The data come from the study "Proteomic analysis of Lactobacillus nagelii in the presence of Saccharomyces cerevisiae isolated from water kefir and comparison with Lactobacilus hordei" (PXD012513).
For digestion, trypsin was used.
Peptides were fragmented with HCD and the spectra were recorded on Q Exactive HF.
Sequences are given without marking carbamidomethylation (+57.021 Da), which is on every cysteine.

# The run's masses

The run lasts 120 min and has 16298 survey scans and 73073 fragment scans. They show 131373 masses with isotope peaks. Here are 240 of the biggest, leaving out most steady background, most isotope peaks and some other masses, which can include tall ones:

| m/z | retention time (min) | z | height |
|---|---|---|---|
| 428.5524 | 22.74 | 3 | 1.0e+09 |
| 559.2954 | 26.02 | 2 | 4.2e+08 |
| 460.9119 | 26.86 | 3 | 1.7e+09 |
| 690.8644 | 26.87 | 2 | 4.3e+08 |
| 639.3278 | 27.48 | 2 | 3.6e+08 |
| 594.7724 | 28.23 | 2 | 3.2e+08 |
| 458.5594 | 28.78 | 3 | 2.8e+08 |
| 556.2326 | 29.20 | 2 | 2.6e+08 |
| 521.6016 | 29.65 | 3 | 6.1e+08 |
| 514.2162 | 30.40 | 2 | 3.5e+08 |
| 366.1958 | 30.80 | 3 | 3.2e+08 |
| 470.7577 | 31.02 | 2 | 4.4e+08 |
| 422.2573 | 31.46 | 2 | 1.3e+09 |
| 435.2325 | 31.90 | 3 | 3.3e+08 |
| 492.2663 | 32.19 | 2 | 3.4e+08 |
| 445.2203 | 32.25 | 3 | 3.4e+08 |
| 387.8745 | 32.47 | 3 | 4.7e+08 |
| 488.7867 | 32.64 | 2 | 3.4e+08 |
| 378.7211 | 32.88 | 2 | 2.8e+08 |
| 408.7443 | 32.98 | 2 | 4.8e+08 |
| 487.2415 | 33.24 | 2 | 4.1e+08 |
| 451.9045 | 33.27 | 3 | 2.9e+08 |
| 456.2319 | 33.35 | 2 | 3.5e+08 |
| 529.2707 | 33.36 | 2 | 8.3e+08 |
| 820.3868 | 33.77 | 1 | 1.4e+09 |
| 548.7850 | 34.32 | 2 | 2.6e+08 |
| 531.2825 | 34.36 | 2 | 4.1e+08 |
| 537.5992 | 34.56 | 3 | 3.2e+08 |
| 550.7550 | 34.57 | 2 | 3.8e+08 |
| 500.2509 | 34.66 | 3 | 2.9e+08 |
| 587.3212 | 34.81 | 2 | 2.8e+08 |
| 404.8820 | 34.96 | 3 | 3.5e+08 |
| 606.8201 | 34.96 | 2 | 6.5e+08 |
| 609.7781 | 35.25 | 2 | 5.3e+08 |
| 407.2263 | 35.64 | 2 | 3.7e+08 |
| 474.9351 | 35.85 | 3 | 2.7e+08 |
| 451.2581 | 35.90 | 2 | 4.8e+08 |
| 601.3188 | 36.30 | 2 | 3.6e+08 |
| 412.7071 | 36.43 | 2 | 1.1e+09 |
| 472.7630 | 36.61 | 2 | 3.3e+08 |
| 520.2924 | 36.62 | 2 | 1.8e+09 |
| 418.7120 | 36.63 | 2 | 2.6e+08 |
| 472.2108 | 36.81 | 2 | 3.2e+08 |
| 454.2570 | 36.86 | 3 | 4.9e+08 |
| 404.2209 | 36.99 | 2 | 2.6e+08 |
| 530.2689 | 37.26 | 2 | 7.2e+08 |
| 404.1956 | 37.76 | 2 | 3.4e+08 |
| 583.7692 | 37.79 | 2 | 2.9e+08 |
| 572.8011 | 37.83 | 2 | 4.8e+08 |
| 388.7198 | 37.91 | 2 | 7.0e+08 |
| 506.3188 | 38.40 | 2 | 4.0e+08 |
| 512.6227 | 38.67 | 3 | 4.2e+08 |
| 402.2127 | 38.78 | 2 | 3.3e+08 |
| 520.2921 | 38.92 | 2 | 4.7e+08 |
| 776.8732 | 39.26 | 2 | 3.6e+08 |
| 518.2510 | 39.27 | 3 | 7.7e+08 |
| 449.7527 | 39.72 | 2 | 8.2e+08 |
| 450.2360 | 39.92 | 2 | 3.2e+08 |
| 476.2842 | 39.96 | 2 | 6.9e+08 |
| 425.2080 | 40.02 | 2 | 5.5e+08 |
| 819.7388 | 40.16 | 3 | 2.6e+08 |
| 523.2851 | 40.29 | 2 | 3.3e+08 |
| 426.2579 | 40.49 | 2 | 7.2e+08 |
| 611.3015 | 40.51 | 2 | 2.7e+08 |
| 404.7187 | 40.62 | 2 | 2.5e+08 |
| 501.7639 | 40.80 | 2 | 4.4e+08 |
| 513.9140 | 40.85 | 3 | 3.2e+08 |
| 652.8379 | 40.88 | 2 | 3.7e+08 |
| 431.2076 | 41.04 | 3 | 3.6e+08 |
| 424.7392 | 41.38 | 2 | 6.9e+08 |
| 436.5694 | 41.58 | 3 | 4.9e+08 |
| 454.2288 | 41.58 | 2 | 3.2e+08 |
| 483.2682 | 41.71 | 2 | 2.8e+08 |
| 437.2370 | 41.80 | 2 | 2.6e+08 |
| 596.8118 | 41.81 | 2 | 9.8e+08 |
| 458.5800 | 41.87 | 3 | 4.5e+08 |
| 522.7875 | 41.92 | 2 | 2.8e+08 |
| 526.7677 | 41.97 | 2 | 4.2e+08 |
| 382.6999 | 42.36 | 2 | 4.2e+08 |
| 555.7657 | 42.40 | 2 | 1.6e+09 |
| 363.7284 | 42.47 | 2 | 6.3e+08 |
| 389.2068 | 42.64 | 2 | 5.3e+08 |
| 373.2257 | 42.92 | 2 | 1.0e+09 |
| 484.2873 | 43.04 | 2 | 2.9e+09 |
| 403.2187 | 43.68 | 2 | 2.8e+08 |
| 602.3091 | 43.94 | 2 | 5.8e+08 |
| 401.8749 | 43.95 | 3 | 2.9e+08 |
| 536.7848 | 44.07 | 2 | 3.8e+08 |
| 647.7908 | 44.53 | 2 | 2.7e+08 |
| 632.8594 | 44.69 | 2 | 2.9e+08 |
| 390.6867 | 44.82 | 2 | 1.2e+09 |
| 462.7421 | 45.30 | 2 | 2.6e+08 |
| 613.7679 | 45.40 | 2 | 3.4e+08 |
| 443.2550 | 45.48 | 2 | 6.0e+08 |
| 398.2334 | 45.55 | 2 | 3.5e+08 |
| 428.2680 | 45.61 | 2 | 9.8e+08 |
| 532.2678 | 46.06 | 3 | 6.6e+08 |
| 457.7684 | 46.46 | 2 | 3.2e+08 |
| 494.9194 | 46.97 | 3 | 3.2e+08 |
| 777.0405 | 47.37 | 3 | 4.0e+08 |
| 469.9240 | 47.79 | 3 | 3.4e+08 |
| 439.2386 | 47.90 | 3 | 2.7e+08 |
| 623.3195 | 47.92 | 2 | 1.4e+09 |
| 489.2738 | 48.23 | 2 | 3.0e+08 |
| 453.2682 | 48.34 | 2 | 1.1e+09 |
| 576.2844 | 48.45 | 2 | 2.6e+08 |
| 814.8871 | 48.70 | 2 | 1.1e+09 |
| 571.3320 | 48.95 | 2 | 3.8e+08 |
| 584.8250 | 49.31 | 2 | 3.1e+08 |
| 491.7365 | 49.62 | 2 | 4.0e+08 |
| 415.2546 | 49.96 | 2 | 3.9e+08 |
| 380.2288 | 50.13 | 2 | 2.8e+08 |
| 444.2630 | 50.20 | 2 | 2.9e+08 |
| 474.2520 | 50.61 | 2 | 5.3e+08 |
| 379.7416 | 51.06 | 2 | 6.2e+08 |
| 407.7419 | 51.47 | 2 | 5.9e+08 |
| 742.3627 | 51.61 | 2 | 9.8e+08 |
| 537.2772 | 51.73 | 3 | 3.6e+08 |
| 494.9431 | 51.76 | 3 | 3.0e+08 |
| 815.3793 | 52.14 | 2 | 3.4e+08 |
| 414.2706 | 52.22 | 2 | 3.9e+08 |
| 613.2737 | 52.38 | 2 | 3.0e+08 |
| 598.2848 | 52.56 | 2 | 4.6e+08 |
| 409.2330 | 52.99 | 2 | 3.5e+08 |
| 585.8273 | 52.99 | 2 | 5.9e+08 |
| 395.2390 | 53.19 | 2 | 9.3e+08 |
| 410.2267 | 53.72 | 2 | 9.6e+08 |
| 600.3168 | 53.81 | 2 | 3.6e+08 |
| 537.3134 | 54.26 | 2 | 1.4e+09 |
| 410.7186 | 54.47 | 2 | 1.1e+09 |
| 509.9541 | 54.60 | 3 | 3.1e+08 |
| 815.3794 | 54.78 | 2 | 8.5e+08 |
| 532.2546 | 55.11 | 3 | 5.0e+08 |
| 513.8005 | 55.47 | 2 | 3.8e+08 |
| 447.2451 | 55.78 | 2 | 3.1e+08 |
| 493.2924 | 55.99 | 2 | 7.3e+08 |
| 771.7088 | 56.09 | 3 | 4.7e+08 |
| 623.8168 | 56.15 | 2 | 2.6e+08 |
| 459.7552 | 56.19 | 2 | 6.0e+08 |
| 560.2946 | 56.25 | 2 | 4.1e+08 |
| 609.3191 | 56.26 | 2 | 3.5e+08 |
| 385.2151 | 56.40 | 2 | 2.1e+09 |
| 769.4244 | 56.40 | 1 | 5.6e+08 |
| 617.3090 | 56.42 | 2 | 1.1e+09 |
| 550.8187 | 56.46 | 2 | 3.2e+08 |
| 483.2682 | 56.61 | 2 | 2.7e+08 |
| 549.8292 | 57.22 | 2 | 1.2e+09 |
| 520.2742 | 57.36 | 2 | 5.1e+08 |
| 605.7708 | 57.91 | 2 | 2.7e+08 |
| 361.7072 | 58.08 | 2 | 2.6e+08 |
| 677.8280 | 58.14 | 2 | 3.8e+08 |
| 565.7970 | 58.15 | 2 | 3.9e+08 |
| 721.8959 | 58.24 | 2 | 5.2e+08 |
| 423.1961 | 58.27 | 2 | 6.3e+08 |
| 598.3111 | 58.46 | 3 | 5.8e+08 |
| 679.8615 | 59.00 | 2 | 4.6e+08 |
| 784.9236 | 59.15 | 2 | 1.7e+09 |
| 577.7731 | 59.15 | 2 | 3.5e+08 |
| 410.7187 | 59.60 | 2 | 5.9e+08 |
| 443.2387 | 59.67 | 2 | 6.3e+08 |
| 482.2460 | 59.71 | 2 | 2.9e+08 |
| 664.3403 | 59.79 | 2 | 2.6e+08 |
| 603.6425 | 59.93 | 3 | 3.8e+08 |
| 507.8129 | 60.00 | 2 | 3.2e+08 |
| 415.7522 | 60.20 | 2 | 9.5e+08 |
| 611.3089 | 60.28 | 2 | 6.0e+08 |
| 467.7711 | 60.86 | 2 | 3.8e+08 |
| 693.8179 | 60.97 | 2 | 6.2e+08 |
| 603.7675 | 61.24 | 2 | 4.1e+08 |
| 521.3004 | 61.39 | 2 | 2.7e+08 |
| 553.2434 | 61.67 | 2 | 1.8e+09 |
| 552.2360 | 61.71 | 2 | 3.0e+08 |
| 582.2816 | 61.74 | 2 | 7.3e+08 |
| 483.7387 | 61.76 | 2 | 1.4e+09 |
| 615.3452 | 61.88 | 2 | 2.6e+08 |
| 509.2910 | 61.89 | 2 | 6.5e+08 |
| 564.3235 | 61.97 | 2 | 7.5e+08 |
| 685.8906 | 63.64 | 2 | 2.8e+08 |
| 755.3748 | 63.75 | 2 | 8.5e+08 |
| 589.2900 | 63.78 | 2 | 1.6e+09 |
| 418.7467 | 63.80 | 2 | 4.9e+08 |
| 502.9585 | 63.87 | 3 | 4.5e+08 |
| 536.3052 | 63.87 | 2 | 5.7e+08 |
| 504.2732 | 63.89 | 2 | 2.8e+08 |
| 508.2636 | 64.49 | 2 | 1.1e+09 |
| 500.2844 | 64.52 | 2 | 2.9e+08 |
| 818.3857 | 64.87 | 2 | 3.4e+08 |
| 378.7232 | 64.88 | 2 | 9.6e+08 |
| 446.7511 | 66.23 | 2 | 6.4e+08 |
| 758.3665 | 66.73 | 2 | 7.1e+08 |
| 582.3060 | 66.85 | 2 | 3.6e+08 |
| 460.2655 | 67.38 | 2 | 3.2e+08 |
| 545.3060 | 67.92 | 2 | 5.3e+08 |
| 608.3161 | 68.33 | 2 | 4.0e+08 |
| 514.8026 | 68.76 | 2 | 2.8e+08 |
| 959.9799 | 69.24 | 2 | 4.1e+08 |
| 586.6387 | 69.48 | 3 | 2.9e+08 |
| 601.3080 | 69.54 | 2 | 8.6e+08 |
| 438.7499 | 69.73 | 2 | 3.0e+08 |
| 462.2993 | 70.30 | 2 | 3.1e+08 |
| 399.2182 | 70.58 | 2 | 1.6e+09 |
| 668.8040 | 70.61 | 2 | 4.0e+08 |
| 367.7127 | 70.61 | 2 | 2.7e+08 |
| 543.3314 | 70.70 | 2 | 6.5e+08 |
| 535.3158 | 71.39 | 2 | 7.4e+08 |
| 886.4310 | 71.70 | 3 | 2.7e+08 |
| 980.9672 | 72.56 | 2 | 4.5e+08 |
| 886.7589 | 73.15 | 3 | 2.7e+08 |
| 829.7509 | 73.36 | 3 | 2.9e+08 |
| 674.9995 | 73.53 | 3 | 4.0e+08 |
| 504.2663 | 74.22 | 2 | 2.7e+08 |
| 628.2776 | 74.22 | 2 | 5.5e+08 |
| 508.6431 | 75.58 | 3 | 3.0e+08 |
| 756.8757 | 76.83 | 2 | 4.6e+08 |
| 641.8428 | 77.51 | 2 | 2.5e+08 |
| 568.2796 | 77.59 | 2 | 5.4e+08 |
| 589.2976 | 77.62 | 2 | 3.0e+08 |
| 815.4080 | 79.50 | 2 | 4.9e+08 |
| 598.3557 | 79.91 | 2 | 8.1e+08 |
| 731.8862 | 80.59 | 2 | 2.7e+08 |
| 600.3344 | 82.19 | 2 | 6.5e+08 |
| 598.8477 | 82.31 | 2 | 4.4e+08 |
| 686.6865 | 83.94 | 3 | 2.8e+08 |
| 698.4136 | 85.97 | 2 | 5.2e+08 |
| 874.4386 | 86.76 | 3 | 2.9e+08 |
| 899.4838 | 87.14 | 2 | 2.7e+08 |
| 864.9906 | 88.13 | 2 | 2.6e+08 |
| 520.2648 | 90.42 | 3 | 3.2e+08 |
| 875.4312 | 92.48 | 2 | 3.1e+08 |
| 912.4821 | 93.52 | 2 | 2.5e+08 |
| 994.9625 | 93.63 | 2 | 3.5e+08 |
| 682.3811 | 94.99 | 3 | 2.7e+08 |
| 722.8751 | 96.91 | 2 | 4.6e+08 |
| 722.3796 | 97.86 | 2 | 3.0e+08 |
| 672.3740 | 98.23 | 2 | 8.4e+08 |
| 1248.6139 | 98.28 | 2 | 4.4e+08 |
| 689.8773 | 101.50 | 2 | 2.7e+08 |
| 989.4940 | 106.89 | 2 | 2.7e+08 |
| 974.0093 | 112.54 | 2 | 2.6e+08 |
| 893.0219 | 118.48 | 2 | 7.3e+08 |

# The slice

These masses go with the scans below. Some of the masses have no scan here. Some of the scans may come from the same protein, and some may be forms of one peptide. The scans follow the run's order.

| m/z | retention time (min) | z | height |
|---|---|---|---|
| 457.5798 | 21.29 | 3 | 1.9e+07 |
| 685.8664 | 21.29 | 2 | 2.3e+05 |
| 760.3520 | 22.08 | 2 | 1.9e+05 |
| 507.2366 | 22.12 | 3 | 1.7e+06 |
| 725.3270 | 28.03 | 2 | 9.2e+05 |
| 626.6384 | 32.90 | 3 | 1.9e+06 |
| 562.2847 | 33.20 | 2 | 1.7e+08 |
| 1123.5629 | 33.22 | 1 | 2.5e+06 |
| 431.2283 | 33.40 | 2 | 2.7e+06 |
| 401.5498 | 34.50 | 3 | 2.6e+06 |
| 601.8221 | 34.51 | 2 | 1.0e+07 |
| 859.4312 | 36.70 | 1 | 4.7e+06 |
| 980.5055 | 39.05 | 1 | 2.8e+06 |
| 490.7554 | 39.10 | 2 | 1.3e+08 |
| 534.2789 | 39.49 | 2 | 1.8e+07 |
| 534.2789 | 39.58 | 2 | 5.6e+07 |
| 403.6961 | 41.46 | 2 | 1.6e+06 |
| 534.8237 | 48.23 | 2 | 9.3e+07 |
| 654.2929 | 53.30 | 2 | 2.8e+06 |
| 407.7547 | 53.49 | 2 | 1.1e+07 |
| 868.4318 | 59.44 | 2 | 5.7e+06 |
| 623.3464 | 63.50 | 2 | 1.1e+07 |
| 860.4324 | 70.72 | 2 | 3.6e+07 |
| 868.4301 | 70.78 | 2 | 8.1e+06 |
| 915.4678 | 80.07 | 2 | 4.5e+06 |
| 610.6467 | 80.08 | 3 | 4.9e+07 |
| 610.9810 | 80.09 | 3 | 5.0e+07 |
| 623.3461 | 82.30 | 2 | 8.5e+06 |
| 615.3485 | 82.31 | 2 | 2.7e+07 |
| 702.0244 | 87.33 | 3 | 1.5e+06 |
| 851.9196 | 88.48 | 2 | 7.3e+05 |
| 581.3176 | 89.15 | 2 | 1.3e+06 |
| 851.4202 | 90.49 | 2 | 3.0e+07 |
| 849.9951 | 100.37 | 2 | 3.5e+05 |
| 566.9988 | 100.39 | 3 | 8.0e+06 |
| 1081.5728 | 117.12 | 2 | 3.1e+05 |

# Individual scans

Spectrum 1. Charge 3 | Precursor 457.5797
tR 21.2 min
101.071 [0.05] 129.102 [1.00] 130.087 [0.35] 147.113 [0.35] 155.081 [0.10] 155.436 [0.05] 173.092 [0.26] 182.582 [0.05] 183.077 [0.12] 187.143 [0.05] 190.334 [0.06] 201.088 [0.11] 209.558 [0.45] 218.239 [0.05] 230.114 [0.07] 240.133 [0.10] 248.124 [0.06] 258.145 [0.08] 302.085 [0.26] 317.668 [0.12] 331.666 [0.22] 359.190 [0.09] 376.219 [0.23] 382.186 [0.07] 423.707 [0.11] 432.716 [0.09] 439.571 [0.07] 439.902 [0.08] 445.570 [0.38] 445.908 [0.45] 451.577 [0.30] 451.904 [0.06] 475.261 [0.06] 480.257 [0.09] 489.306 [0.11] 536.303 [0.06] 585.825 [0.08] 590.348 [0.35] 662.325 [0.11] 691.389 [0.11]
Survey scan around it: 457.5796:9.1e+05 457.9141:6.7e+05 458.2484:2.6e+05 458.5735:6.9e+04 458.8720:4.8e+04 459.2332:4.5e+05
Peaks accounted for:
147.113 y1
376.219 y3
489.306 y4
590.348 y5
691.389 y6
536.303 y9^2
585.825 y10^2
201.088 b2
129.102 y1-H2O
130.087 y1-NH3
258.145 y2-NH3
359.190 y3-NH3
183.077 b2-H2O
662.325 b6-H2O
331.666 b6-H2O^2
382.186 b7-H2O^2
432.716 b8-H2O^2
173.092 a2
451.577 precursor-H2O^3
451.904 precursor-NH3^3
230.114 int(TQ)
480.257 int(VKDH)
101.071 immonium Q
Match: EAVKDHTTITQK, confident

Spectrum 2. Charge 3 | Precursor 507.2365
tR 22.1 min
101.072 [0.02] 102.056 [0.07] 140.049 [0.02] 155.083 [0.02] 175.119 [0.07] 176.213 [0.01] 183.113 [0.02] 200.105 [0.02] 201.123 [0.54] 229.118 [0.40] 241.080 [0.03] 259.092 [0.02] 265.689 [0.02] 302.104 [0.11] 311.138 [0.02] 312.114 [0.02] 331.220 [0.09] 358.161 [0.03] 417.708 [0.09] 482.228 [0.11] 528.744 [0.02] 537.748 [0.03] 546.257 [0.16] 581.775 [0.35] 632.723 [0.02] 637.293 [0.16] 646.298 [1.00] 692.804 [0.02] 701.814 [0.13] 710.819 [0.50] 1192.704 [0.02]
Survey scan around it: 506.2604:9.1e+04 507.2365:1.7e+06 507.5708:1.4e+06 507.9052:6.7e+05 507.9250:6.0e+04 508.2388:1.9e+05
Peaks accounted for:
175.119 y1
331.220 y2
417.708 y7^2
482.228 y8^2
546.257 y9^2
581.775 y10^2
646.298 y11^2
710.819 y12^2
229.118 b2
358.161 b3
537.748 y9-NH3^2
637.293 y11-H2O^2
701.814 y12-H2O^2
201.123 a2
200.105 int(AQ)
241.080 int(EE-H2O)
259.092 int(EE)
101.072 immonium Q
102.056 immonium E
Match: VEEAQESSEAERR, confident

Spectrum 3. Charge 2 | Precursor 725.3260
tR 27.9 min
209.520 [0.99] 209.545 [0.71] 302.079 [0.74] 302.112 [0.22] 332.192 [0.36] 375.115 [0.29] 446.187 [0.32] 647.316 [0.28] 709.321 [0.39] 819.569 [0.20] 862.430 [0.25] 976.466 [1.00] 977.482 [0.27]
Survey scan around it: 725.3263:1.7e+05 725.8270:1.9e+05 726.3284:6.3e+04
Peaks accounted for:
332.192 y3
862.430 y8
976.466 y9
375.115 b4
Match: GDSDVNSQDSIGQK, fairly confident

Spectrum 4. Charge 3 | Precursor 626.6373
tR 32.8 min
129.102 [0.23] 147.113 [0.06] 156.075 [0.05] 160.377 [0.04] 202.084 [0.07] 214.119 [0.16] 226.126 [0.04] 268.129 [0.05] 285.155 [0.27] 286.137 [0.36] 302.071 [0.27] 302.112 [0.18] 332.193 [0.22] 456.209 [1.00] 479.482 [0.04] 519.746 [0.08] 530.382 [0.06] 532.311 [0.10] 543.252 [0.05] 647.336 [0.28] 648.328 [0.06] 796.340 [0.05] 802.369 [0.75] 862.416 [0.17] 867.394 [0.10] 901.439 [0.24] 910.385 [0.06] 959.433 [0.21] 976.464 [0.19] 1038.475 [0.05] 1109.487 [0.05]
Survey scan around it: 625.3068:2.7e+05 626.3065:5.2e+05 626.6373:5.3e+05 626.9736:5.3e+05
Peaks accounted for:
147.113 y1
332.193 y3
532.311 y5
647.336 y6
862.416 y8
976.464 y9
802.369 b8
901.439 b9
129.102 y1-H2O
959.433 y9-NH3
543.252 b11-NH3^2
202.084 int(NS)
214.119 int(VN)
Match: GTIRGDSDVNSQDSIGQK via the M+1 peak, fairly confident

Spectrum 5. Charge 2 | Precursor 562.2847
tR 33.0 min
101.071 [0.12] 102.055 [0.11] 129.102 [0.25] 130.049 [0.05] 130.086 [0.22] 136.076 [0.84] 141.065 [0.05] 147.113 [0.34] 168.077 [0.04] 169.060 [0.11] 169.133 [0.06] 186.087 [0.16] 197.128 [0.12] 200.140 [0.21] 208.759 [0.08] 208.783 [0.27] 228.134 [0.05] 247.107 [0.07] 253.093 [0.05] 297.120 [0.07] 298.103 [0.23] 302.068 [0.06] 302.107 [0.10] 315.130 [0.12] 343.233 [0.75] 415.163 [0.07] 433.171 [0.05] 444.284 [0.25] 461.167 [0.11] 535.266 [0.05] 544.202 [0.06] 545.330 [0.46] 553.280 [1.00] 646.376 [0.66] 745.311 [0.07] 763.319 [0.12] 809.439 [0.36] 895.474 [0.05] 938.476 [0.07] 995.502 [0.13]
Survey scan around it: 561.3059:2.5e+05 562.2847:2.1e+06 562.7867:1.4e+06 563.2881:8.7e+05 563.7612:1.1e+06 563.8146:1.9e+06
Peaks accounted for:
147.113 y1
343.233 y3
444.284 y4
545.330 y5
646.376 y6
809.439 y7
938.476 y8
995.502 y9
186.087 b2
315.130 b3
129.102 y1-H2O
130.086 y1-NH3
168.077 b2-H2O
169.060 b2-NH3
297.120 b3-H2O
298.103 b3-NH3
461.167 b4-NH3
763.319 b7-H2O
101.071 a1
553.280 precursor-H2O^2
169.133 int(PV-CO)
197.128 int(PV)
102.055 immonium E
136.076 immonium Y
Match: QGEYTTTPVK, confident

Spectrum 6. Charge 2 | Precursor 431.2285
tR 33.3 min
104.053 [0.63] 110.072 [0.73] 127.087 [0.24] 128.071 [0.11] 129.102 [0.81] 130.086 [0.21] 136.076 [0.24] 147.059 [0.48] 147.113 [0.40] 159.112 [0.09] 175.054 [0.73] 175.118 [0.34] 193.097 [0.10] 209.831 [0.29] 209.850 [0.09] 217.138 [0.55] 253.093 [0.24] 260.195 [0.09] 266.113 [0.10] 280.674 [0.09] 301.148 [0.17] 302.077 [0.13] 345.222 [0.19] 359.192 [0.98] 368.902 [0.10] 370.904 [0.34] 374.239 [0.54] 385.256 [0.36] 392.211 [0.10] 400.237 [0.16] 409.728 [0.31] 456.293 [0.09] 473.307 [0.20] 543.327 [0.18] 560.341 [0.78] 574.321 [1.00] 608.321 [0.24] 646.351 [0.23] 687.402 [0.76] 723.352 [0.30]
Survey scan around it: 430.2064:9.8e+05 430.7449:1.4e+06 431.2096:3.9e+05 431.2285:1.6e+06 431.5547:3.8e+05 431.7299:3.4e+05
Peaks accounted for: -
Match: no reliable match

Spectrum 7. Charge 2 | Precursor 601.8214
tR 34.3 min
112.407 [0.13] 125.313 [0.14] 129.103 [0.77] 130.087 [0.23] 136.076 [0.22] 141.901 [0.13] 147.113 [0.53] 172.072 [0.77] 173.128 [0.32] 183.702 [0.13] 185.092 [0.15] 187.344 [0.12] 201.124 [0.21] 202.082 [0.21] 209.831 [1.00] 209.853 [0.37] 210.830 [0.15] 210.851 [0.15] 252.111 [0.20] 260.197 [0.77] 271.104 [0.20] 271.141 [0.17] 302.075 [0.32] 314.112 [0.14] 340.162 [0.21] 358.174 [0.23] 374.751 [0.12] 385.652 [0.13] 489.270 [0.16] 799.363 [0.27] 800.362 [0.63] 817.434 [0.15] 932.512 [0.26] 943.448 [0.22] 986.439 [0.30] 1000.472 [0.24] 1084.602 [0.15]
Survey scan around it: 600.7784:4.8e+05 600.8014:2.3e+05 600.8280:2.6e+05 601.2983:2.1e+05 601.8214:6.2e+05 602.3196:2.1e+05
Peaks accounted for:
147.113 y1
260.197 y2
489.270 y4
932.512 y8
172.072 b2
271.141 b3
358.174 b4
943.448 b9
129.103 y1-H2O
130.087 y1-NH3
340.162 b4-H2O
Match: GNVSIKDNDLK, confident

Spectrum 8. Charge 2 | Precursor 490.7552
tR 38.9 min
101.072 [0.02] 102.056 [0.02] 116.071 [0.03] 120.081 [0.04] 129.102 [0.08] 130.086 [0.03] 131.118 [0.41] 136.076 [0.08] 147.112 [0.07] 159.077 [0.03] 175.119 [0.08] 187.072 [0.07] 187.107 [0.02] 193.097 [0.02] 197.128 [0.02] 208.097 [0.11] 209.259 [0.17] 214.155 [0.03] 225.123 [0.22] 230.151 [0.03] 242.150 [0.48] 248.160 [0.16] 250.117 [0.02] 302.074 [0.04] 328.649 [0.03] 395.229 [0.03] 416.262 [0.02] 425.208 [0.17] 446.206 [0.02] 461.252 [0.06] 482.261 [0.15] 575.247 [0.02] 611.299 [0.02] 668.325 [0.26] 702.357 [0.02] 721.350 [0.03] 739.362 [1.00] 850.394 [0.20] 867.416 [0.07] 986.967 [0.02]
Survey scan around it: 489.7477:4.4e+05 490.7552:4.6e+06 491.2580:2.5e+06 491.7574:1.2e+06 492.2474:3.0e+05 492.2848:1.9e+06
Peaks accounted for:
147.112 y1
248.160 y2
395.229 y3
482.261 y4
611.299 y5
668.325 y6
739.362 y7
867.416 y8
242.150 b2
129.102 y1-H2O
130.086 y1-NH3
230.151 y2-H2O
721.350 y7-H2O
850.394 y8-NH3
425.208 y8-H2O^2
225.123 b2-NH3
214.155 a2
159.077 int(GE-CO)
187.072 int(GE)
101.072 immonium Q
102.056 immonium E
120.081 immonium F
Match: LQAGESFTK, confident

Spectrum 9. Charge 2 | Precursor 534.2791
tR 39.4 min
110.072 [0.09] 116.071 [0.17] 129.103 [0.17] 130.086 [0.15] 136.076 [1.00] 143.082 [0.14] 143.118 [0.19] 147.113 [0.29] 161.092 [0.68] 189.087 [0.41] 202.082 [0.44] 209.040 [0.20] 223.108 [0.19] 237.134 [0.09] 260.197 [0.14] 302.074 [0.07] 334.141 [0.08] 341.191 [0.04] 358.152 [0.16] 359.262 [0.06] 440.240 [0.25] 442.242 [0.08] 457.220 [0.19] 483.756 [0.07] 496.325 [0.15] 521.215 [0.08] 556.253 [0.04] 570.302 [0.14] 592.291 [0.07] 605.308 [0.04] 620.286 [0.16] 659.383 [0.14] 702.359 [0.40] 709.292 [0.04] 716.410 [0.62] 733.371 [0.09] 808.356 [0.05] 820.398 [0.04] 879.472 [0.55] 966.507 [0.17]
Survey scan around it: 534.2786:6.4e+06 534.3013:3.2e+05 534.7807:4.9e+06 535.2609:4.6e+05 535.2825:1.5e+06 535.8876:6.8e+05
Peaks accounted for:
147.113 y1
260.197 y2
359.262 y3
496.325 y4
659.383 y5
716.410 y6
879.472 y7
440.240 y7^2
966.507 y8
483.756 y8^2
189.087 b2
709.292 b6
808.356 b7
129.103 y1-H2O
130.086 y1-NH3
334.141 b3-H2O
161.092 a2
237.134 int(HV)
358.152 int(GYH)
457.220 int(GYHV)
521.215 int(YGYH)
110.072 immonium H
136.076 immonium Y
Match: TSYGYHVIK, confident

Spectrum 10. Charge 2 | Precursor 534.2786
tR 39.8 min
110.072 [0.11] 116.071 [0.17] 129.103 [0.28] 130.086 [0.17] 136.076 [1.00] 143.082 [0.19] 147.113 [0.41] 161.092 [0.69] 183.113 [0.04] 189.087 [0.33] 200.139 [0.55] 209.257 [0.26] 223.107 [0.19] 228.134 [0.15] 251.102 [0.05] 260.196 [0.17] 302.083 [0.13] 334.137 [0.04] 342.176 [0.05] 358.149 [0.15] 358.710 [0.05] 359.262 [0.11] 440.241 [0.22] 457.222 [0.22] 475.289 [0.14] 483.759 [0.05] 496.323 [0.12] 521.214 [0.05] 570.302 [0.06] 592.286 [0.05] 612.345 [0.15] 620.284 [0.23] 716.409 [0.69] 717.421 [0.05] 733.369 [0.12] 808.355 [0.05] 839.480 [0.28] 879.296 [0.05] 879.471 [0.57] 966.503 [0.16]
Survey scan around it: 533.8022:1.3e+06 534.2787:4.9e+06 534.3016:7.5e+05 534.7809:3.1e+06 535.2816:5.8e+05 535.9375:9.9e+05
The same precursor as scan 9 and at about the same time. Shared peaks include scan 9's y2, y3, y4, y6, y7, y7^2, y8 and y8^2.
Peaks accounted for:
147.113 y1
260.196 y2
359.262 y3
496.323 y4
716.409 y6
358.710 y6^2
879.471 y7
440.241 y7^2
966.503 y8
483.759 y8^2
189.087 b2
808.355 b7
129.103 y1-H2O
130.086 y1-NH3
334.137 b3-H2O
161.092 a2
223.107 int(SY-CO)
251.102 int(SY)
358.149 int(GYH)
457.222 int(GYHV)
521.214 int(YGYH)
110.072 immonium H
136.076 immonium Y
Match: TSYGYHVIK, confident

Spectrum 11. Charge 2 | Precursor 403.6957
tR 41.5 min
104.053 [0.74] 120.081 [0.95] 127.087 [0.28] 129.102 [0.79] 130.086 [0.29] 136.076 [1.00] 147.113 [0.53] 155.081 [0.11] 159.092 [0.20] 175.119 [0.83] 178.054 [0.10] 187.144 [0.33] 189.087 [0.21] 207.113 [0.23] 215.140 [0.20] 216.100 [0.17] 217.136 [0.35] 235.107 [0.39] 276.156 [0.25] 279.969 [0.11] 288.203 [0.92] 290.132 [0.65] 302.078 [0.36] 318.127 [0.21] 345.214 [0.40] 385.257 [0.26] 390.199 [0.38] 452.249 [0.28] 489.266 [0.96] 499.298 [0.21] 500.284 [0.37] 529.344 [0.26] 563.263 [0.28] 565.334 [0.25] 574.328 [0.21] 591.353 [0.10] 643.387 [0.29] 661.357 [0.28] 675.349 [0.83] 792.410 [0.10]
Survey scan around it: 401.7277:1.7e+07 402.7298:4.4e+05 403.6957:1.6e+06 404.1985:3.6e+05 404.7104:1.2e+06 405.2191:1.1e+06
Peaks accounted for: -
Match: not identified

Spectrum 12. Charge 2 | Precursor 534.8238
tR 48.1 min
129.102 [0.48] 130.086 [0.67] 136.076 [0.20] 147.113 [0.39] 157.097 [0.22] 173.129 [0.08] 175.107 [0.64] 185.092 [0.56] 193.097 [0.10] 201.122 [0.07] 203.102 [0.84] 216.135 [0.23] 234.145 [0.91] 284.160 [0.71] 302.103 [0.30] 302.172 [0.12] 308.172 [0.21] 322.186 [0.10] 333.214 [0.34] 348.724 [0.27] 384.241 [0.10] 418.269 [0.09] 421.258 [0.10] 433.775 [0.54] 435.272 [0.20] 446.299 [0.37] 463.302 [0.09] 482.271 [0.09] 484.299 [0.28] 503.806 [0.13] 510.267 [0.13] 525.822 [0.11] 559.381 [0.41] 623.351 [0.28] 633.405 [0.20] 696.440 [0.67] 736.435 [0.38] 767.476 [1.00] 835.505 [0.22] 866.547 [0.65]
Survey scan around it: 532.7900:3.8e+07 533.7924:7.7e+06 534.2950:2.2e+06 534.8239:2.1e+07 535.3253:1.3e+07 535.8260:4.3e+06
Peaks accounted for:
147.113 y1
234.145 y2
333.214 y3
446.299 y4
559.381 y5
696.440 y6
348.724 y6^2
767.476 y7
384.241 y7^2
866.547 y8
433.775 y8^2
484.299 y9^2
203.102 b2
302.172 b3
510.267 b5
623.351 b6
736.435 b7
835.505 b8
129.102 y1-H2O
130.086 y1-NH3
216.135 y2-H2O
185.092 b2-H2O
284.160 b3-H2O
175.107 a2
482.271 a5
525.822 precursor-H2O^2
173.129 int(TV-CO)
201.122 int(TV)
308.172 int(VAH)
322.186 int(AHI)
421.258 int(VAHI)
435.272 int(AHIL)
463.302 int(HILV)
Match: TTVAHILVSK, confident

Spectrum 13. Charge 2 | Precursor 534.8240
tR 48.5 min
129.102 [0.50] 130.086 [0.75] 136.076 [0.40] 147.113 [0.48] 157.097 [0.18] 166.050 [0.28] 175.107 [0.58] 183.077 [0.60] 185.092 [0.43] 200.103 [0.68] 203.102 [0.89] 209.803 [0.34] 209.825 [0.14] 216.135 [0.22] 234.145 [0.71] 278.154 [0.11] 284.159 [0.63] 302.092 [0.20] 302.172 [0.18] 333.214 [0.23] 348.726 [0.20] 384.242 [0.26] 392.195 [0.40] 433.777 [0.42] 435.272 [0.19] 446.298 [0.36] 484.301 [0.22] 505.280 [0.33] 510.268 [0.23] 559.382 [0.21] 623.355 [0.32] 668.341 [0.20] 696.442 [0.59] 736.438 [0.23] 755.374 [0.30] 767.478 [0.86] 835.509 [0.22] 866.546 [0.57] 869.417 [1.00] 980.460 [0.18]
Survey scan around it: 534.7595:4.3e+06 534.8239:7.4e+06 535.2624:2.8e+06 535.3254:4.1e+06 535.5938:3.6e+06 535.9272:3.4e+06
The same precursor as scan 12 and at about the same time. The peaks in common include that scan's y5, y6, y6^2, y7, y7^2, y8, y8^2 and y9^2.
Peaks accounted for:
147.113 y1
234.145 y2
333.214 y3
446.298 y4
559.382 y5
696.442 y6
348.726 y6^2
767.478 y7
384.242 y7^2
866.546 y8
433.777 y8^2
484.301 y9^2
203.102 b2
302.172 b3
510.268 b5
623.355 b6
736.438 b7
835.509 b8
129.102 y1-H2O
130.086 y1-NH3
216.135 y2-H2O
185.092 b2-H2O
284.159 b3-H2O
175.107 a2
435.272 int(AHIL)
Match: TTVAHILVSK, confident

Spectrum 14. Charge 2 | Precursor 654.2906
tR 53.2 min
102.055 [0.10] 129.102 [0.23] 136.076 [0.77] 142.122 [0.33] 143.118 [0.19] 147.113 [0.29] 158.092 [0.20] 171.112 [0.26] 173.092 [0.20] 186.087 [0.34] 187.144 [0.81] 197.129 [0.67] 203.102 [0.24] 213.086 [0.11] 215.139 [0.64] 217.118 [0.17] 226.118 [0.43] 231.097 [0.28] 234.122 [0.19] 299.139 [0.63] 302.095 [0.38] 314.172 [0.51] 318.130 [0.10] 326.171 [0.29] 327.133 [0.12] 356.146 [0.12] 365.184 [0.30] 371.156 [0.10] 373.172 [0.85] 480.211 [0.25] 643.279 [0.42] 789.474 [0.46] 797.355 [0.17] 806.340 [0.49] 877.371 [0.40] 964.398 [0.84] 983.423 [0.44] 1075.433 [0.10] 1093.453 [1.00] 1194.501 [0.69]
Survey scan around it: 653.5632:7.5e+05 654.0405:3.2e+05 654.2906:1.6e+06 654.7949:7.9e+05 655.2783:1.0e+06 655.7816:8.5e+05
Peaks accounted for:
147.113 y1
365.184 y3
480.211 y4
643.279 y5
806.340 y6
877.371 y7
964.398 y8
1093.453 y9
1194.501 y10
215.139 b2
129.102 y1-H2O
1075.433 y9-H2O
197.129 b2-H2O
326.171 b3-H2O
187.144 a2
203.102 int(TE-CO)
213.086 int(TE-H2O)
231.097 int(TE)
299.139 int(YY-CO)
318.130 int(TES)
327.133 int(YY)
102.055 immonium E
136.076 immonium Y
Match: ITESAYYDSMK, fairly confident

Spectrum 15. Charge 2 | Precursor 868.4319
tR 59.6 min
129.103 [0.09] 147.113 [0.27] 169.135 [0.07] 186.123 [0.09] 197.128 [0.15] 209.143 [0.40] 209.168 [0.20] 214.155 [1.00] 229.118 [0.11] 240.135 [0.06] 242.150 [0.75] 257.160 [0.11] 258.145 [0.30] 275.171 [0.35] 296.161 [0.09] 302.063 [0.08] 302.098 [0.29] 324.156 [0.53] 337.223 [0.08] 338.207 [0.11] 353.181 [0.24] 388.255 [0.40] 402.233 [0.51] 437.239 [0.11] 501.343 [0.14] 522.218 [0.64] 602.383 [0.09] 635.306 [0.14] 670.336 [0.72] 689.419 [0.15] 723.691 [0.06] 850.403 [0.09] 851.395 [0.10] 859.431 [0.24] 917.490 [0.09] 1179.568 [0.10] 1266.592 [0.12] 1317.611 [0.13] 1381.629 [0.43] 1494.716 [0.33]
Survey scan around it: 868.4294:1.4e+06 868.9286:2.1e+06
Peaks accounted for:
147.113 y1
275.171 y2
388.255 y3
501.343 y4
602.383 y5
689.419 y6
402.233 y7^2
917.490 y8
1179.568 y10
1266.592 y11
1381.629 y12
1494.716 y13
242.150 b2
129.103 y1-H2O
257.160 y2-H2O
258.145 y2-NH3
337.223 b3-H2O
338.207 b3-NH3
214.155 a2
859.431 precursor-H2O^2
229.118 int(ID)
Match: QIIDSDM(+15.99)NNSTLLQK, confident

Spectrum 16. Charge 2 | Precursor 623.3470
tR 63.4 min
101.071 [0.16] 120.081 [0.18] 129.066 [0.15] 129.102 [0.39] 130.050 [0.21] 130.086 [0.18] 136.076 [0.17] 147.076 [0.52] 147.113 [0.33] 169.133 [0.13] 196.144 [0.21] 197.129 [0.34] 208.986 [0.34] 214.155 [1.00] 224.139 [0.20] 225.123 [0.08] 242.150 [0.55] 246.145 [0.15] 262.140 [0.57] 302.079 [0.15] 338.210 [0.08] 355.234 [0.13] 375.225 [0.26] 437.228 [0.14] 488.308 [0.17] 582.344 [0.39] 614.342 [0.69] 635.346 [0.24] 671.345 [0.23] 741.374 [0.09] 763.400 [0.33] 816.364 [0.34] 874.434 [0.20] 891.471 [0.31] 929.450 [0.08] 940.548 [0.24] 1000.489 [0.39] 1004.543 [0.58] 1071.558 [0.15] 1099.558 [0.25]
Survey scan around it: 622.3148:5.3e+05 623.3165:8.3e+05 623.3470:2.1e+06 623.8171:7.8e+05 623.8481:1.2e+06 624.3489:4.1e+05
Peaks accounted for:
147.113 y1
262.140 y2
375.225 y3
488.308 y4
635.346 y5
763.400 y6
1004.543 y8
242.150 b2
355.234 b3
129.102 y1-H2O
130.086 y1-NH3
874.434 y7-NH3
437.228 y7-H2O^2
940.548 y8-CH4SO
224.139 b2-H2O
225.123 b2-NH3
338.210 b3-NH3
101.071 a1
214.155 a2
614.342 precursor-H2O^2
Match: QILQQM(+15.99)ILDK, confident

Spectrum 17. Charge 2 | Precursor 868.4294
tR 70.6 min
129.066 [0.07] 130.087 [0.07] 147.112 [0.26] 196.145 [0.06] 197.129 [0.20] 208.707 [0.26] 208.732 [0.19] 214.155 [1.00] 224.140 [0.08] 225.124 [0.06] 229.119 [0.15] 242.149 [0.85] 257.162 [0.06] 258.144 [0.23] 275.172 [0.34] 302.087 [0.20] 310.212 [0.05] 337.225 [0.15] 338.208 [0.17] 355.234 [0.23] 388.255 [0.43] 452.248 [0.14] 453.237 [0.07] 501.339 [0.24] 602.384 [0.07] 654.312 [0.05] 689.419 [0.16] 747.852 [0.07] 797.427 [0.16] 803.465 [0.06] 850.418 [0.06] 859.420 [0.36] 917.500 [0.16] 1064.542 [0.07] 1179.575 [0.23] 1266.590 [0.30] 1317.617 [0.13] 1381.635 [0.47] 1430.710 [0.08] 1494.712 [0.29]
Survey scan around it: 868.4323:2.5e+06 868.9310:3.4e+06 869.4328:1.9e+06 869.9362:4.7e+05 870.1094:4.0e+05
The same precursor as scan 15, but 11 min later. Recurring here: scan 15's y4, y5, y6, y8, y10, y11, y12 and y13.
Peaks accounted for:
147.112 y1
275.172 y2
388.255 y3
501.339 y4
602.384 y5
689.419 y6
803.465 y7
917.500 y8
1064.542 y9
1179.575 y10
1266.590 y11
1381.635 y12
1494.712 y13
747.852 y13^2
242.149 b2
355.234 b3
130.087 y1-NH3
257.162 y2-H2O
258.144 y2-NH3
1430.710 y13-CH4SO
224.140 b2-H2O
225.124 b2-NH3
337.225 b3-H2O
338.208 b3-NH3
452.248 b4-H2O
453.237 b4-NH3
654.312 b6-H2O
214.155 a2
859.420 precursor-H2O^2
229.119 int(ID)
Match: QIIDSDM(+15.99)NNSTLLQK, confident

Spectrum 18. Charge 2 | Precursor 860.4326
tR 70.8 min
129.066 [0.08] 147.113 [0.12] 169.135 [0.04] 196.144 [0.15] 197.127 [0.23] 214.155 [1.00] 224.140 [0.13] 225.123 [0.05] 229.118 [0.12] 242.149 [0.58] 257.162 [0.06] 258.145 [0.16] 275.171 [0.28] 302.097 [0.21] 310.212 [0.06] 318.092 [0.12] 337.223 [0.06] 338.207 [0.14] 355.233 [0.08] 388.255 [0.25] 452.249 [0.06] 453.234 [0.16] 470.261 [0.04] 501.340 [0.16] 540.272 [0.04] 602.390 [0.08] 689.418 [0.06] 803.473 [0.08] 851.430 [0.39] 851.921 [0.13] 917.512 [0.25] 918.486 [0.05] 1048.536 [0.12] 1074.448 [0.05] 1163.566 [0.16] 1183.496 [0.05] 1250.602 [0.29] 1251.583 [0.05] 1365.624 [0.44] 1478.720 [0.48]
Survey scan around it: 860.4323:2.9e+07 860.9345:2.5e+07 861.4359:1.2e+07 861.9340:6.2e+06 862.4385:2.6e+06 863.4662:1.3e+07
Compared with scan 17, this peptide measures about 15.99 Da lighter. The peaks in common include that scan's y1, y2, y3, y4, y5, y6, y7 and y8. Moved by the same mass: scan 17's y9 to 1048.536, y10 to 1163.566, y11 to 1250.602, y12 to 1365.624, y13 to 1478.720.
Peaks accounted for:
147.113 y1
275.171 y2
388.255 y3
501.340 y4
602.390 y5
689.418 y6
803.473 y7
917.512 y8
1048.536 y9
1163.566 y10
1250.602 y11
1365.624 y12
1478.720 y13
242.149 b2
355.233 b3
470.261 b4
257.162 y2-H2O
258.145 y2-NH3
224.140 b2-H2O
225.123 b2-NH3
337.223 b3-H2O
338.207 b3-NH3
452.249 b4-H2O
453.234 b4-NH3
540.272 b5-NH3
214.155 a2
851.430 precursor-H2O^2
851.921 precursor-NH3^2
229.118 int(ID)
318.092 int(DSD)
Match: QIIDSDMNNSTLLQK, confident

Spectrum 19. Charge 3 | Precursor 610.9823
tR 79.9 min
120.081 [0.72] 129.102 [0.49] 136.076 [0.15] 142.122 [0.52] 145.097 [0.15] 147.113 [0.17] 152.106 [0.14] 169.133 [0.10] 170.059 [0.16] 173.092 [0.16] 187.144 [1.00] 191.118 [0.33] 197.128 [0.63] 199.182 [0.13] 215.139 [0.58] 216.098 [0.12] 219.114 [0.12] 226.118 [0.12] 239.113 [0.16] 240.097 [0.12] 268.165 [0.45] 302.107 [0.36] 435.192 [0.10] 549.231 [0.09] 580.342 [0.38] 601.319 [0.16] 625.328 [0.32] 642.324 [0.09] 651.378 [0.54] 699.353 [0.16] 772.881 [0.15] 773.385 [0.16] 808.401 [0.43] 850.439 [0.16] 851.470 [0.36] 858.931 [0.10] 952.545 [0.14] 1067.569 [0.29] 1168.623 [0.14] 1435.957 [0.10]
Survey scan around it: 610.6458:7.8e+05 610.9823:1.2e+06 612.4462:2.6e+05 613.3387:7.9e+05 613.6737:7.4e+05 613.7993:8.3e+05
Peaks accounted for:
147.113 y1
580.342 y5
651.378 y6
952.545 y9
1067.569 y10
1168.623 y11
699.353 y13^2
772.881 y14^2
808.401 y15^2
858.931 y16^2
215.139 b2
129.102 y1-H2O
197.128 b2-H2O
268.165 b3-H2O
187.144 a2
145.097 int(TA-CO)
173.092 int(TA)
191.118 int(AF-CO)
216.098 int(NT)
219.114 int(AF)
120.081 immonium F
773.385 y14^2 isotope
Match: LTAFDNTDTSLASAFKK via the M+1 peak, confident

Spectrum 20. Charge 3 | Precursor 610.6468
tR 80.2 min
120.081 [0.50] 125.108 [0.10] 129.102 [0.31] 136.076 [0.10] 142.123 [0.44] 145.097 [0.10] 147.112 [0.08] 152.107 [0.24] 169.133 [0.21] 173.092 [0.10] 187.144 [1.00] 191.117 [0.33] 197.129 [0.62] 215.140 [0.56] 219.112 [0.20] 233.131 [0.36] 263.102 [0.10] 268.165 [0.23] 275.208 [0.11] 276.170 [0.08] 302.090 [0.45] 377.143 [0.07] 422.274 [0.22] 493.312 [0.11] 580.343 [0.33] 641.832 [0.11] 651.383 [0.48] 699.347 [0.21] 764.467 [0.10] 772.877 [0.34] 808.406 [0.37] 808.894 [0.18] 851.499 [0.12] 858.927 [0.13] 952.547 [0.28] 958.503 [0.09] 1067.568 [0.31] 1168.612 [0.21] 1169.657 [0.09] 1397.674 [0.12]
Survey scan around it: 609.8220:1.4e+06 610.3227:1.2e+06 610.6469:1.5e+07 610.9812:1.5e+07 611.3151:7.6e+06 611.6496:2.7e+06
Peaks accounted for:
147.112 y1
275.208 y2
422.274 y3
493.312 y4
580.343 y5
651.383 y6
764.467 y7
851.499 y8
952.547 y9
1067.568 y10
1168.612 y11
641.832 y12^2
1397.674 y13
699.347 y13^2
772.877 y14^2
808.406 y15^2
858.927 y16^2
215.140 b2
129.102 y1-H2O
197.129 b2-H2O
268.165 b3-H2O
187.144 a2
145.097 int(TA-CO)
173.092 int(TA)
191.117 int(AF-CO)
219.112 int(AF)
263.102 int(FD)
276.170 int(FK)
377.143 int(FDN)
120.081 immonium F
Match: LTAFDNTDTSLASAFKK, confident

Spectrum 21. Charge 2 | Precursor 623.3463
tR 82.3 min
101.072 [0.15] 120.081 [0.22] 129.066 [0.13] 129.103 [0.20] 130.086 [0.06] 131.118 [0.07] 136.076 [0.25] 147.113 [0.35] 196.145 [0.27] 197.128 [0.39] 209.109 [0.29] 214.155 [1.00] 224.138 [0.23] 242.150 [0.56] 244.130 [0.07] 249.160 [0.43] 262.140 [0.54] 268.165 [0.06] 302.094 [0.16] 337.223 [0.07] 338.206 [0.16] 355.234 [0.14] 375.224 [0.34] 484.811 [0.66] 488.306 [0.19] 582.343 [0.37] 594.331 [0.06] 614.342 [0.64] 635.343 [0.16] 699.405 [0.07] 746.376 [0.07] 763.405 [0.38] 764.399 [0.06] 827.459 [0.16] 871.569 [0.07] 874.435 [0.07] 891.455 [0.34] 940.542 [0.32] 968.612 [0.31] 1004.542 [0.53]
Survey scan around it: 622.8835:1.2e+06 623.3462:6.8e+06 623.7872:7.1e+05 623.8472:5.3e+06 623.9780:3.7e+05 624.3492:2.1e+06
The same precursor as scan 16, but 19 min later. Shared peaks include scan 16's b3, y1, y2, y3, y4, y5, y6 and y8.
Peaks accounted for:
147.113 y1
262.140 y2
375.224 y3
488.306 y4
635.343 y5
763.405 y6
891.455 y7
1004.542 y8
242.150 b2
355.234 b3
129.103 y1-H2O
130.086 y1-NH3
244.130 y2-H2O
699.405 y6-CH4SO
746.376 y6-NH3
827.459 y7-CH4SO
874.435 y7-NH3
940.542 y8-CH4SO
224.138 b2-H2O
337.223 b3-H2O
338.206 b3-NH3
101.072 a1
214.155 a2
614.342 precursor-H2O^2
Match: QILQQM(+15.99)ILDK, confident

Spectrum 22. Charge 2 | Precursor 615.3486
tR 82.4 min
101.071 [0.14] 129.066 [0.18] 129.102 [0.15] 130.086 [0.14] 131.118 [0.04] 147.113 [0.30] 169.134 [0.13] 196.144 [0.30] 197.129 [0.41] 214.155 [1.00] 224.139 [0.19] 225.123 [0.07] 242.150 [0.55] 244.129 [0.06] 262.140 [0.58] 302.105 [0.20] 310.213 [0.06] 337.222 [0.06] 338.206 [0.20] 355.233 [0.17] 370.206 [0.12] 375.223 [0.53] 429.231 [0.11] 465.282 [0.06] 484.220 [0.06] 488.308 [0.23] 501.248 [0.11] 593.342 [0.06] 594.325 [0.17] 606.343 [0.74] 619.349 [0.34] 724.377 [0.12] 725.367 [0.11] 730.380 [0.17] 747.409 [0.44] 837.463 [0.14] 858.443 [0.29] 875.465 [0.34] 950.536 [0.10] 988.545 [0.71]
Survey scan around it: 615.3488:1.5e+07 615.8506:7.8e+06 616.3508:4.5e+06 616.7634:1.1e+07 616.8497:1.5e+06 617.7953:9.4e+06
Compared with scan 21, this peptide measures about 16.00 Da lighter. Recurring here: that scan's b2, b3, y1, y2, y3 and y4. Moved by the same mass: scan 21's y5 to 619.349, y6 to 747.409, y7 to 875.465, y8 to 988.545.
Peaks accounted for:
147.113 y1
262.140 y2
375.223 y3
488.308 y4
619.349 y5
747.409 y6
875.465 y7
988.545 y8
242.150 b2
355.233 b3
129.102 y1-H2O
130.086 y1-NH3
244.129 y2-H2O
730.380 y6-NH3
858.443 y7-NH3
429.231 y7-H2O^2
224.139 b2-H2O
225.123 b2-NH3
337.222 b3-H2O
338.206 b3-NH3
465.282 b4-H2O
593.342 b5-H2O
594.325 b5-NH3
724.377 b6-H2O
725.367 b6-NH3
837.463 b7-H2O
101.071 a1
214.155 a2
606.343 precursor-H2O^2
370.206 int(LQQ)
501.248 int(LQQM)
Match: QILQQMILDK, confident

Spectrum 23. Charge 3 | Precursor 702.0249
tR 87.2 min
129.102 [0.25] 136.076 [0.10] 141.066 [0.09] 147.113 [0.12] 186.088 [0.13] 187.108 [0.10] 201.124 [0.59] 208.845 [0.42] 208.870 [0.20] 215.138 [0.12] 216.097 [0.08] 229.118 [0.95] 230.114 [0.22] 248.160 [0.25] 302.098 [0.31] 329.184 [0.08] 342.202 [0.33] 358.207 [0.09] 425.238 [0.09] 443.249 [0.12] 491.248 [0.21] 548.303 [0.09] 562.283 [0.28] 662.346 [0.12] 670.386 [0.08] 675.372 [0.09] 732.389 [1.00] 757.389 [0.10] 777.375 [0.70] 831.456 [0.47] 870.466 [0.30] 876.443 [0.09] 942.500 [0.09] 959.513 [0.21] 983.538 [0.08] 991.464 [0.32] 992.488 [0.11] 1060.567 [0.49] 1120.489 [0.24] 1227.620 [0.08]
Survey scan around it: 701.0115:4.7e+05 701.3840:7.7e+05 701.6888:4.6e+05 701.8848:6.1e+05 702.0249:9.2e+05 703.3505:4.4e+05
Peaks accounted for:
147.113 y1
248.160 y2
548.303 y5
662.346 y6
777.375 y7
876.443 y8
991.464 y9
186.088 b2
757.389 b7
870.466 b8
983.538 b9
1227.620 b11
129.102 y1-H2O
329.184 int(TNI)
342.202 int(DIL)
Match: ANTNIKDILEDVDNSNVTK via the M+1 peak, confident

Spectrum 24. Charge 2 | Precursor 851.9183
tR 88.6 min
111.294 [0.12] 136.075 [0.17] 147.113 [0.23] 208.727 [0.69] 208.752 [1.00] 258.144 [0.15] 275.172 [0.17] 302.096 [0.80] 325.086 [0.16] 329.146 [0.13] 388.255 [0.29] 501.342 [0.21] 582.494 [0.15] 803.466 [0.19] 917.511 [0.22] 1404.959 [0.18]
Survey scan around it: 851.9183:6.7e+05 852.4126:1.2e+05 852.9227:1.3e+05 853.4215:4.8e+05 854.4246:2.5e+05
Against scan 18, the neutral mass is about 17.03 Da lighter. Recurring here: that scan's y1, y2, y3, y4, y7 and y8.
Peaks accounted for:
147.113 y1
275.172 y2
388.255 y3
501.342 y4
803.466 y7
917.511 y8
258.144 y2-NH3
Match: (-17.03)-QIIDSDMNNSTLLQK, fairly confident

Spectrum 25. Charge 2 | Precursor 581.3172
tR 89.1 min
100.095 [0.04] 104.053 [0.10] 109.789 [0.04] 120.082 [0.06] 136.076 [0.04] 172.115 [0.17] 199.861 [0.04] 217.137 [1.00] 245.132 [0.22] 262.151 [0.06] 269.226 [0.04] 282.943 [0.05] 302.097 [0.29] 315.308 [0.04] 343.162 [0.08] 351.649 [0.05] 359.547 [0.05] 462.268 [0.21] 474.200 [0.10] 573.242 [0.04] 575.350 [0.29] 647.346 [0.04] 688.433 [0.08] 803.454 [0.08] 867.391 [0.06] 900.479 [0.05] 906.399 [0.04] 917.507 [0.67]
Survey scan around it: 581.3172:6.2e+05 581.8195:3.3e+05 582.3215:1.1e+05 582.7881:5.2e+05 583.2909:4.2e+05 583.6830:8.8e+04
Peaks accounted for:
262.151 y2
462.268 y4
575.350 y5
688.433 y6
803.454 y7
917.507 y8
245.132 b2
474.200 b4
900.479 b8
217.137 a2
343.162 int(IND)
104.053 immonium M
Match: MINDLLSLSR, confident

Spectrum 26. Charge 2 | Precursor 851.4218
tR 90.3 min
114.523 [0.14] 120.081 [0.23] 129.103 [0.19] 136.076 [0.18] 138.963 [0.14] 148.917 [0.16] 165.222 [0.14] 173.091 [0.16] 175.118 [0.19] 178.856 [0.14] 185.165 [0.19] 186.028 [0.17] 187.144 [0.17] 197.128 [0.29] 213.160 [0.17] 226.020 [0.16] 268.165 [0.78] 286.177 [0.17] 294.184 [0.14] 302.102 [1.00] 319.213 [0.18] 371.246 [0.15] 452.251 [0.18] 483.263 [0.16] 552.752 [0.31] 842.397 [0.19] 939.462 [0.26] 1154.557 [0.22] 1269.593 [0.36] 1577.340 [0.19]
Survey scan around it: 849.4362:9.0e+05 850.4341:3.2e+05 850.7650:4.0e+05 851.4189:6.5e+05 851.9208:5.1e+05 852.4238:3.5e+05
Compared with scan 20, this peptide measures about 128.09 Da lighter. Moved by the same mass: that scan's y3 to 294.184 (y2 here), y5 to 452.251 (y4 here), y10 to 939.462 (y9 here), y13 to 1269.593 (y12 here).
Peaks accounted for:
294.184 y2
452.251 y4
939.462 y9
1154.557 y11
1269.593 y12
286.177 b3
129.103 y1-H2O
197.128 b2-H2O
268.165 b3-H2O
187.144 a2
120.081 immonium F
Match: LTAFDNTDTSLASAFK, fairly confident

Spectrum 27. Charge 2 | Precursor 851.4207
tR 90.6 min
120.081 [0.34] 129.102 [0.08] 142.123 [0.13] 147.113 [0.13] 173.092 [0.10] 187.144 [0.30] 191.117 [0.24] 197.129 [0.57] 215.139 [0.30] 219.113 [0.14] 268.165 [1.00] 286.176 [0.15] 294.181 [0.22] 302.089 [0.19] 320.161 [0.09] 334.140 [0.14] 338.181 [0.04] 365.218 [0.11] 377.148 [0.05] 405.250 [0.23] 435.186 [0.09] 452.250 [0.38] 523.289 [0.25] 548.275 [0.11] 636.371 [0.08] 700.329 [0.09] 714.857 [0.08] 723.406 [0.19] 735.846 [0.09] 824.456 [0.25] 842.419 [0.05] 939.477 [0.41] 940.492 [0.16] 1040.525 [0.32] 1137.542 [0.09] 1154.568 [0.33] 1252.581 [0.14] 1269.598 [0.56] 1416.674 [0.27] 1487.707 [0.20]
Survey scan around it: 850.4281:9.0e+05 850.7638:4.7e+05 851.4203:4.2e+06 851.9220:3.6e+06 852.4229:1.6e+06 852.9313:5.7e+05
The same precursor as scan 26 and at about the same time. Recurring here: that scan's b3, y2, y4, y9, y11 and y12.
Peaks accounted for:
147.113 y1
294.181 y2
365.218 y3
452.250 y4
523.289 y5
636.371 y6
723.406 y7
824.456 y8
939.477 y9
1040.525 y10
1154.568 y11
1269.598 y12
1416.674 y13
1487.707 y14
215.139 b2
286.176 b3
548.275 b5
129.102 y1-H2O
1137.542 y11-NH3
700.329 y13-NH3^2
735.846 y14-NH3^2
197.129 b2-H2O
268.165 b3-H2O
187.144 a2
842.419 precursor-H2O^2
173.092 int(TA)
191.117 int(AF-CO)
219.113 int(AF)
320.161 int(TAF)
334.140 int(AFD)
377.148 int(FDN)
435.186 int(TAFD)
120.081 immonium F
Match: LTAFDNTDTSLASAFK, confident

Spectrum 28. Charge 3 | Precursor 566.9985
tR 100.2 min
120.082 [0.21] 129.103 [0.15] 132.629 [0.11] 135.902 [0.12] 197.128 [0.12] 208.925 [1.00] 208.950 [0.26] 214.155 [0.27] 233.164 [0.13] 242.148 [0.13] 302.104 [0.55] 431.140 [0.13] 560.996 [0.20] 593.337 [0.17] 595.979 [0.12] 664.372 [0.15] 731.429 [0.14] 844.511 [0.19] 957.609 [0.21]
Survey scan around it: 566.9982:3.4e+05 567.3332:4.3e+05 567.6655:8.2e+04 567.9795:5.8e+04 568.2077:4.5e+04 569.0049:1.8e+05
Relative to scan 22, this peptide measures about 469.29 Da heavier. Shared peaks include scan 22's b2. Moved by the same mass: that scan's y2 to 731.429 (y6 here), y3 to 844.511 (y7 here), y4 to 957.609 (y8 here).
Peaks accounted for:
731.429 y6
844.511 y7
957.609 y8
242.148 b2
129.103 y1-H2O
664.372 y11-NH3^2
593.337 b5-H2O
214.155 a2
560.996 precursor-H2O^3
Match: QILQQMILDKVLEK, fairly confident

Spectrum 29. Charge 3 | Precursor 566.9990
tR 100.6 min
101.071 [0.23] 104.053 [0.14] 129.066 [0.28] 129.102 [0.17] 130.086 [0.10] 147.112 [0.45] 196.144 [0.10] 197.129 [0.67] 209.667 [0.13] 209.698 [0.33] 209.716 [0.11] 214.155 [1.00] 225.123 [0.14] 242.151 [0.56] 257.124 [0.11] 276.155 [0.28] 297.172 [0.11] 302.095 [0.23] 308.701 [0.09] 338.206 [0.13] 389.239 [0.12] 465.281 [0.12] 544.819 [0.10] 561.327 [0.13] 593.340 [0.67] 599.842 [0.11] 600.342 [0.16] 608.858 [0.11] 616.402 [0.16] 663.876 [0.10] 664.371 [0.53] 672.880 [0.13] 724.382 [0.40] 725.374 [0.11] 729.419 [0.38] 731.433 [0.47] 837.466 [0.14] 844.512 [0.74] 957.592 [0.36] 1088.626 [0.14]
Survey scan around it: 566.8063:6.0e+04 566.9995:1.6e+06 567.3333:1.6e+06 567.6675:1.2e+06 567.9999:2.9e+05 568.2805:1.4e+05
Same precursor as scan 28 and at about the same time. The peaks in common include that scan's b2, y6, y7 and y8.
Peaks accounted for:
147.112 y1
276.155 y2
389.239 y3
616.402 y5
308.701 y5^2
731.433 y6
844.512 y7
957.592 y8
1088.626 y9
544.819 y9^2
608.858 y10^2
672.880 y11^2
729.419 y12^2
242.151 b2
129.102 y1-H2O
130.086 y1-NH3
599.842 y10-H2O^2
600.342 y10-NH3^2
663.876 y11-H2O^2
664.371 y11-NH3^2
225.123 b2-NH3
338.206 b3-NH3
465.281 b4-H2O
593.340 b5-H2O
724.382 b6-H2O
725.374 b6-NH3
837.466 b7-H2O
101.071 a1
214.155 a2
561.327 precursor-NH3^3
257.124 int(QQ)
104.053 immonium M
Match: QILQQMILDKVLEK, confident

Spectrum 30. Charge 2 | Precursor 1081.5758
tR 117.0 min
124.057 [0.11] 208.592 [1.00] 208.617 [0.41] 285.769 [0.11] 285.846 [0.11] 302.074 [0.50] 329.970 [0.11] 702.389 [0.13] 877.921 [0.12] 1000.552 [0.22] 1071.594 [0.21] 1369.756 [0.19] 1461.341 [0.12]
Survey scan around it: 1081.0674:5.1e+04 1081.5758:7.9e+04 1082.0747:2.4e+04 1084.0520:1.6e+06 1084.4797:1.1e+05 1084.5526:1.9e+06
Peaks accounted for:
702.389 y6
1000.552 y9
1071.594 y10
1369.756 y13
Match: IYGTDELGQLAQAVNNLSVR via the M+1 peak, tentative

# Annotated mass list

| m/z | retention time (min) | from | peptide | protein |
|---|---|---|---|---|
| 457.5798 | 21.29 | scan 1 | EAVKDHTTITQK | prsA |
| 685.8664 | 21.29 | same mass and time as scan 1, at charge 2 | EAVKDHTTITQK | prsA |
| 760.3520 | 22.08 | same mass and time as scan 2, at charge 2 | VEEAQESSEAERR | histidine kinase (A0A3S6QLU3) |
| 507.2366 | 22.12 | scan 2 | VEEAQESSEAERR | histidine kinase (A0A3S6QLU3) |
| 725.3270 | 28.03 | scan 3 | GDSDVNSQDSIGQK | histidine kinase (A0A3S6QLU3) |
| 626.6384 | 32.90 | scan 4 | GTIRGDSDVNSQDSIGQK via the M+1 peak | histidine kinase (A0A3S6QLU3) |
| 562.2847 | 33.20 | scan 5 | QGEYTTTPVK | prsA |
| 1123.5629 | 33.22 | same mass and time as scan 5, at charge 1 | QGEYTTTPVK | prsA |
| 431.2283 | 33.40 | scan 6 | not assigned | - |
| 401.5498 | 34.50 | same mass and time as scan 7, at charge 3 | GNVSIKDNDLK | prsA |
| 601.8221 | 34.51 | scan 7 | GNVSIKDNDLK | prsA |
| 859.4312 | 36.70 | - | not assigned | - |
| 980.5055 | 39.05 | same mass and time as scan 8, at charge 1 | LQAGESFTK | prsA |
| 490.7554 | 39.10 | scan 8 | LQAGESFTK | prsA |
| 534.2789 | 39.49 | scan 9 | TSYGYHVIK | prsA |
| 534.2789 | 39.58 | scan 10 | TSYGYHVIK | prsA |
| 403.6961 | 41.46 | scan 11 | not assigned | - |
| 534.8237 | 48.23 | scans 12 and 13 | TTVAHILVSK | prsA |
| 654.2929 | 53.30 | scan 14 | ITESAYYDSMK | prsA |
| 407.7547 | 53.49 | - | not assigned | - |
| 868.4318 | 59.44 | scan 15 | QIIDSDM(+15.99)NNSTLLQK | prsA |
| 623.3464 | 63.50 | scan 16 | QILQQM(+15.99)ILDK | prsA |
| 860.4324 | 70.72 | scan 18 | QIIDSDMNNSTLLQK | prsA |
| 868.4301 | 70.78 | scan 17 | QIIDSDM(+15.99)NNSTLLQK | prsA |
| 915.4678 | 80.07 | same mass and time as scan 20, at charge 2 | LTAFDNTDTSLASAFKK | prsA |
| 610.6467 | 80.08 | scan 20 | LTAFDNTDTSLASAFKK | prsA |
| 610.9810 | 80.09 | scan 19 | LTAFDNTDTSLASAFKK via the M+1 peak | prsA |
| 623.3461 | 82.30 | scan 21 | QILQQM(+15.99)ILDK | prsA |
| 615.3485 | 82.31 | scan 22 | QILQQMILDK | prsA |
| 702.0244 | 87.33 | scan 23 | ANTNIKDILEDVDNSNVTK via the M+1 peak | histidine kinase (A0A3S6QLU3) |
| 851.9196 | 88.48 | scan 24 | (-17.03)-QIIDSDMNNSTLLQK | prsA |
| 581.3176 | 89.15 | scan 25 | MINDLLSLSR | histidine kinase (A0A3S6QLU3) |
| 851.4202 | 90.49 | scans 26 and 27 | LTAFDNTDTSLASAFK | prsA |
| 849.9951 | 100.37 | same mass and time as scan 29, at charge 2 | QILQQMILDKVLEK | prsA |
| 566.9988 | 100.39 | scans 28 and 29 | QILQQMILDKVLEK | prsA |
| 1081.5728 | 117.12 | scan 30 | IYGTDELGQLAQAVNNLSVR via the M+1 peak (uncertain) | histidine kinase (A0A3S6QLU3), if the peptide is right |

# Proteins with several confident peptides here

- Scans 1, 5, 7, 8, 9, 10, 12, 13, 14, 15, 16, 17, 18, 19, 20, 21, 22, 24, 26, 27, 28 and 29: 12 peptides of Foldase protein PrsA (prsA, A0A3S6QQ58, Liquorilactobacillus hordei). These scans cover residues 32-42, 49-62, 114-125, 138-147, 158-166, 184-200, 207-225, 245-259 and 268-278 of its 295 residues.
- Scans 2, 3, 4, 23 and 25: 5 peptides of histidine kinase (BSQ49_00160, A0A3S6QLU3, Liquorilactobacillus hordei). These scans cover residues 72-90, 98-115, 252-264 and 431-440 of its 619 residues. Scan 30 may belong here too.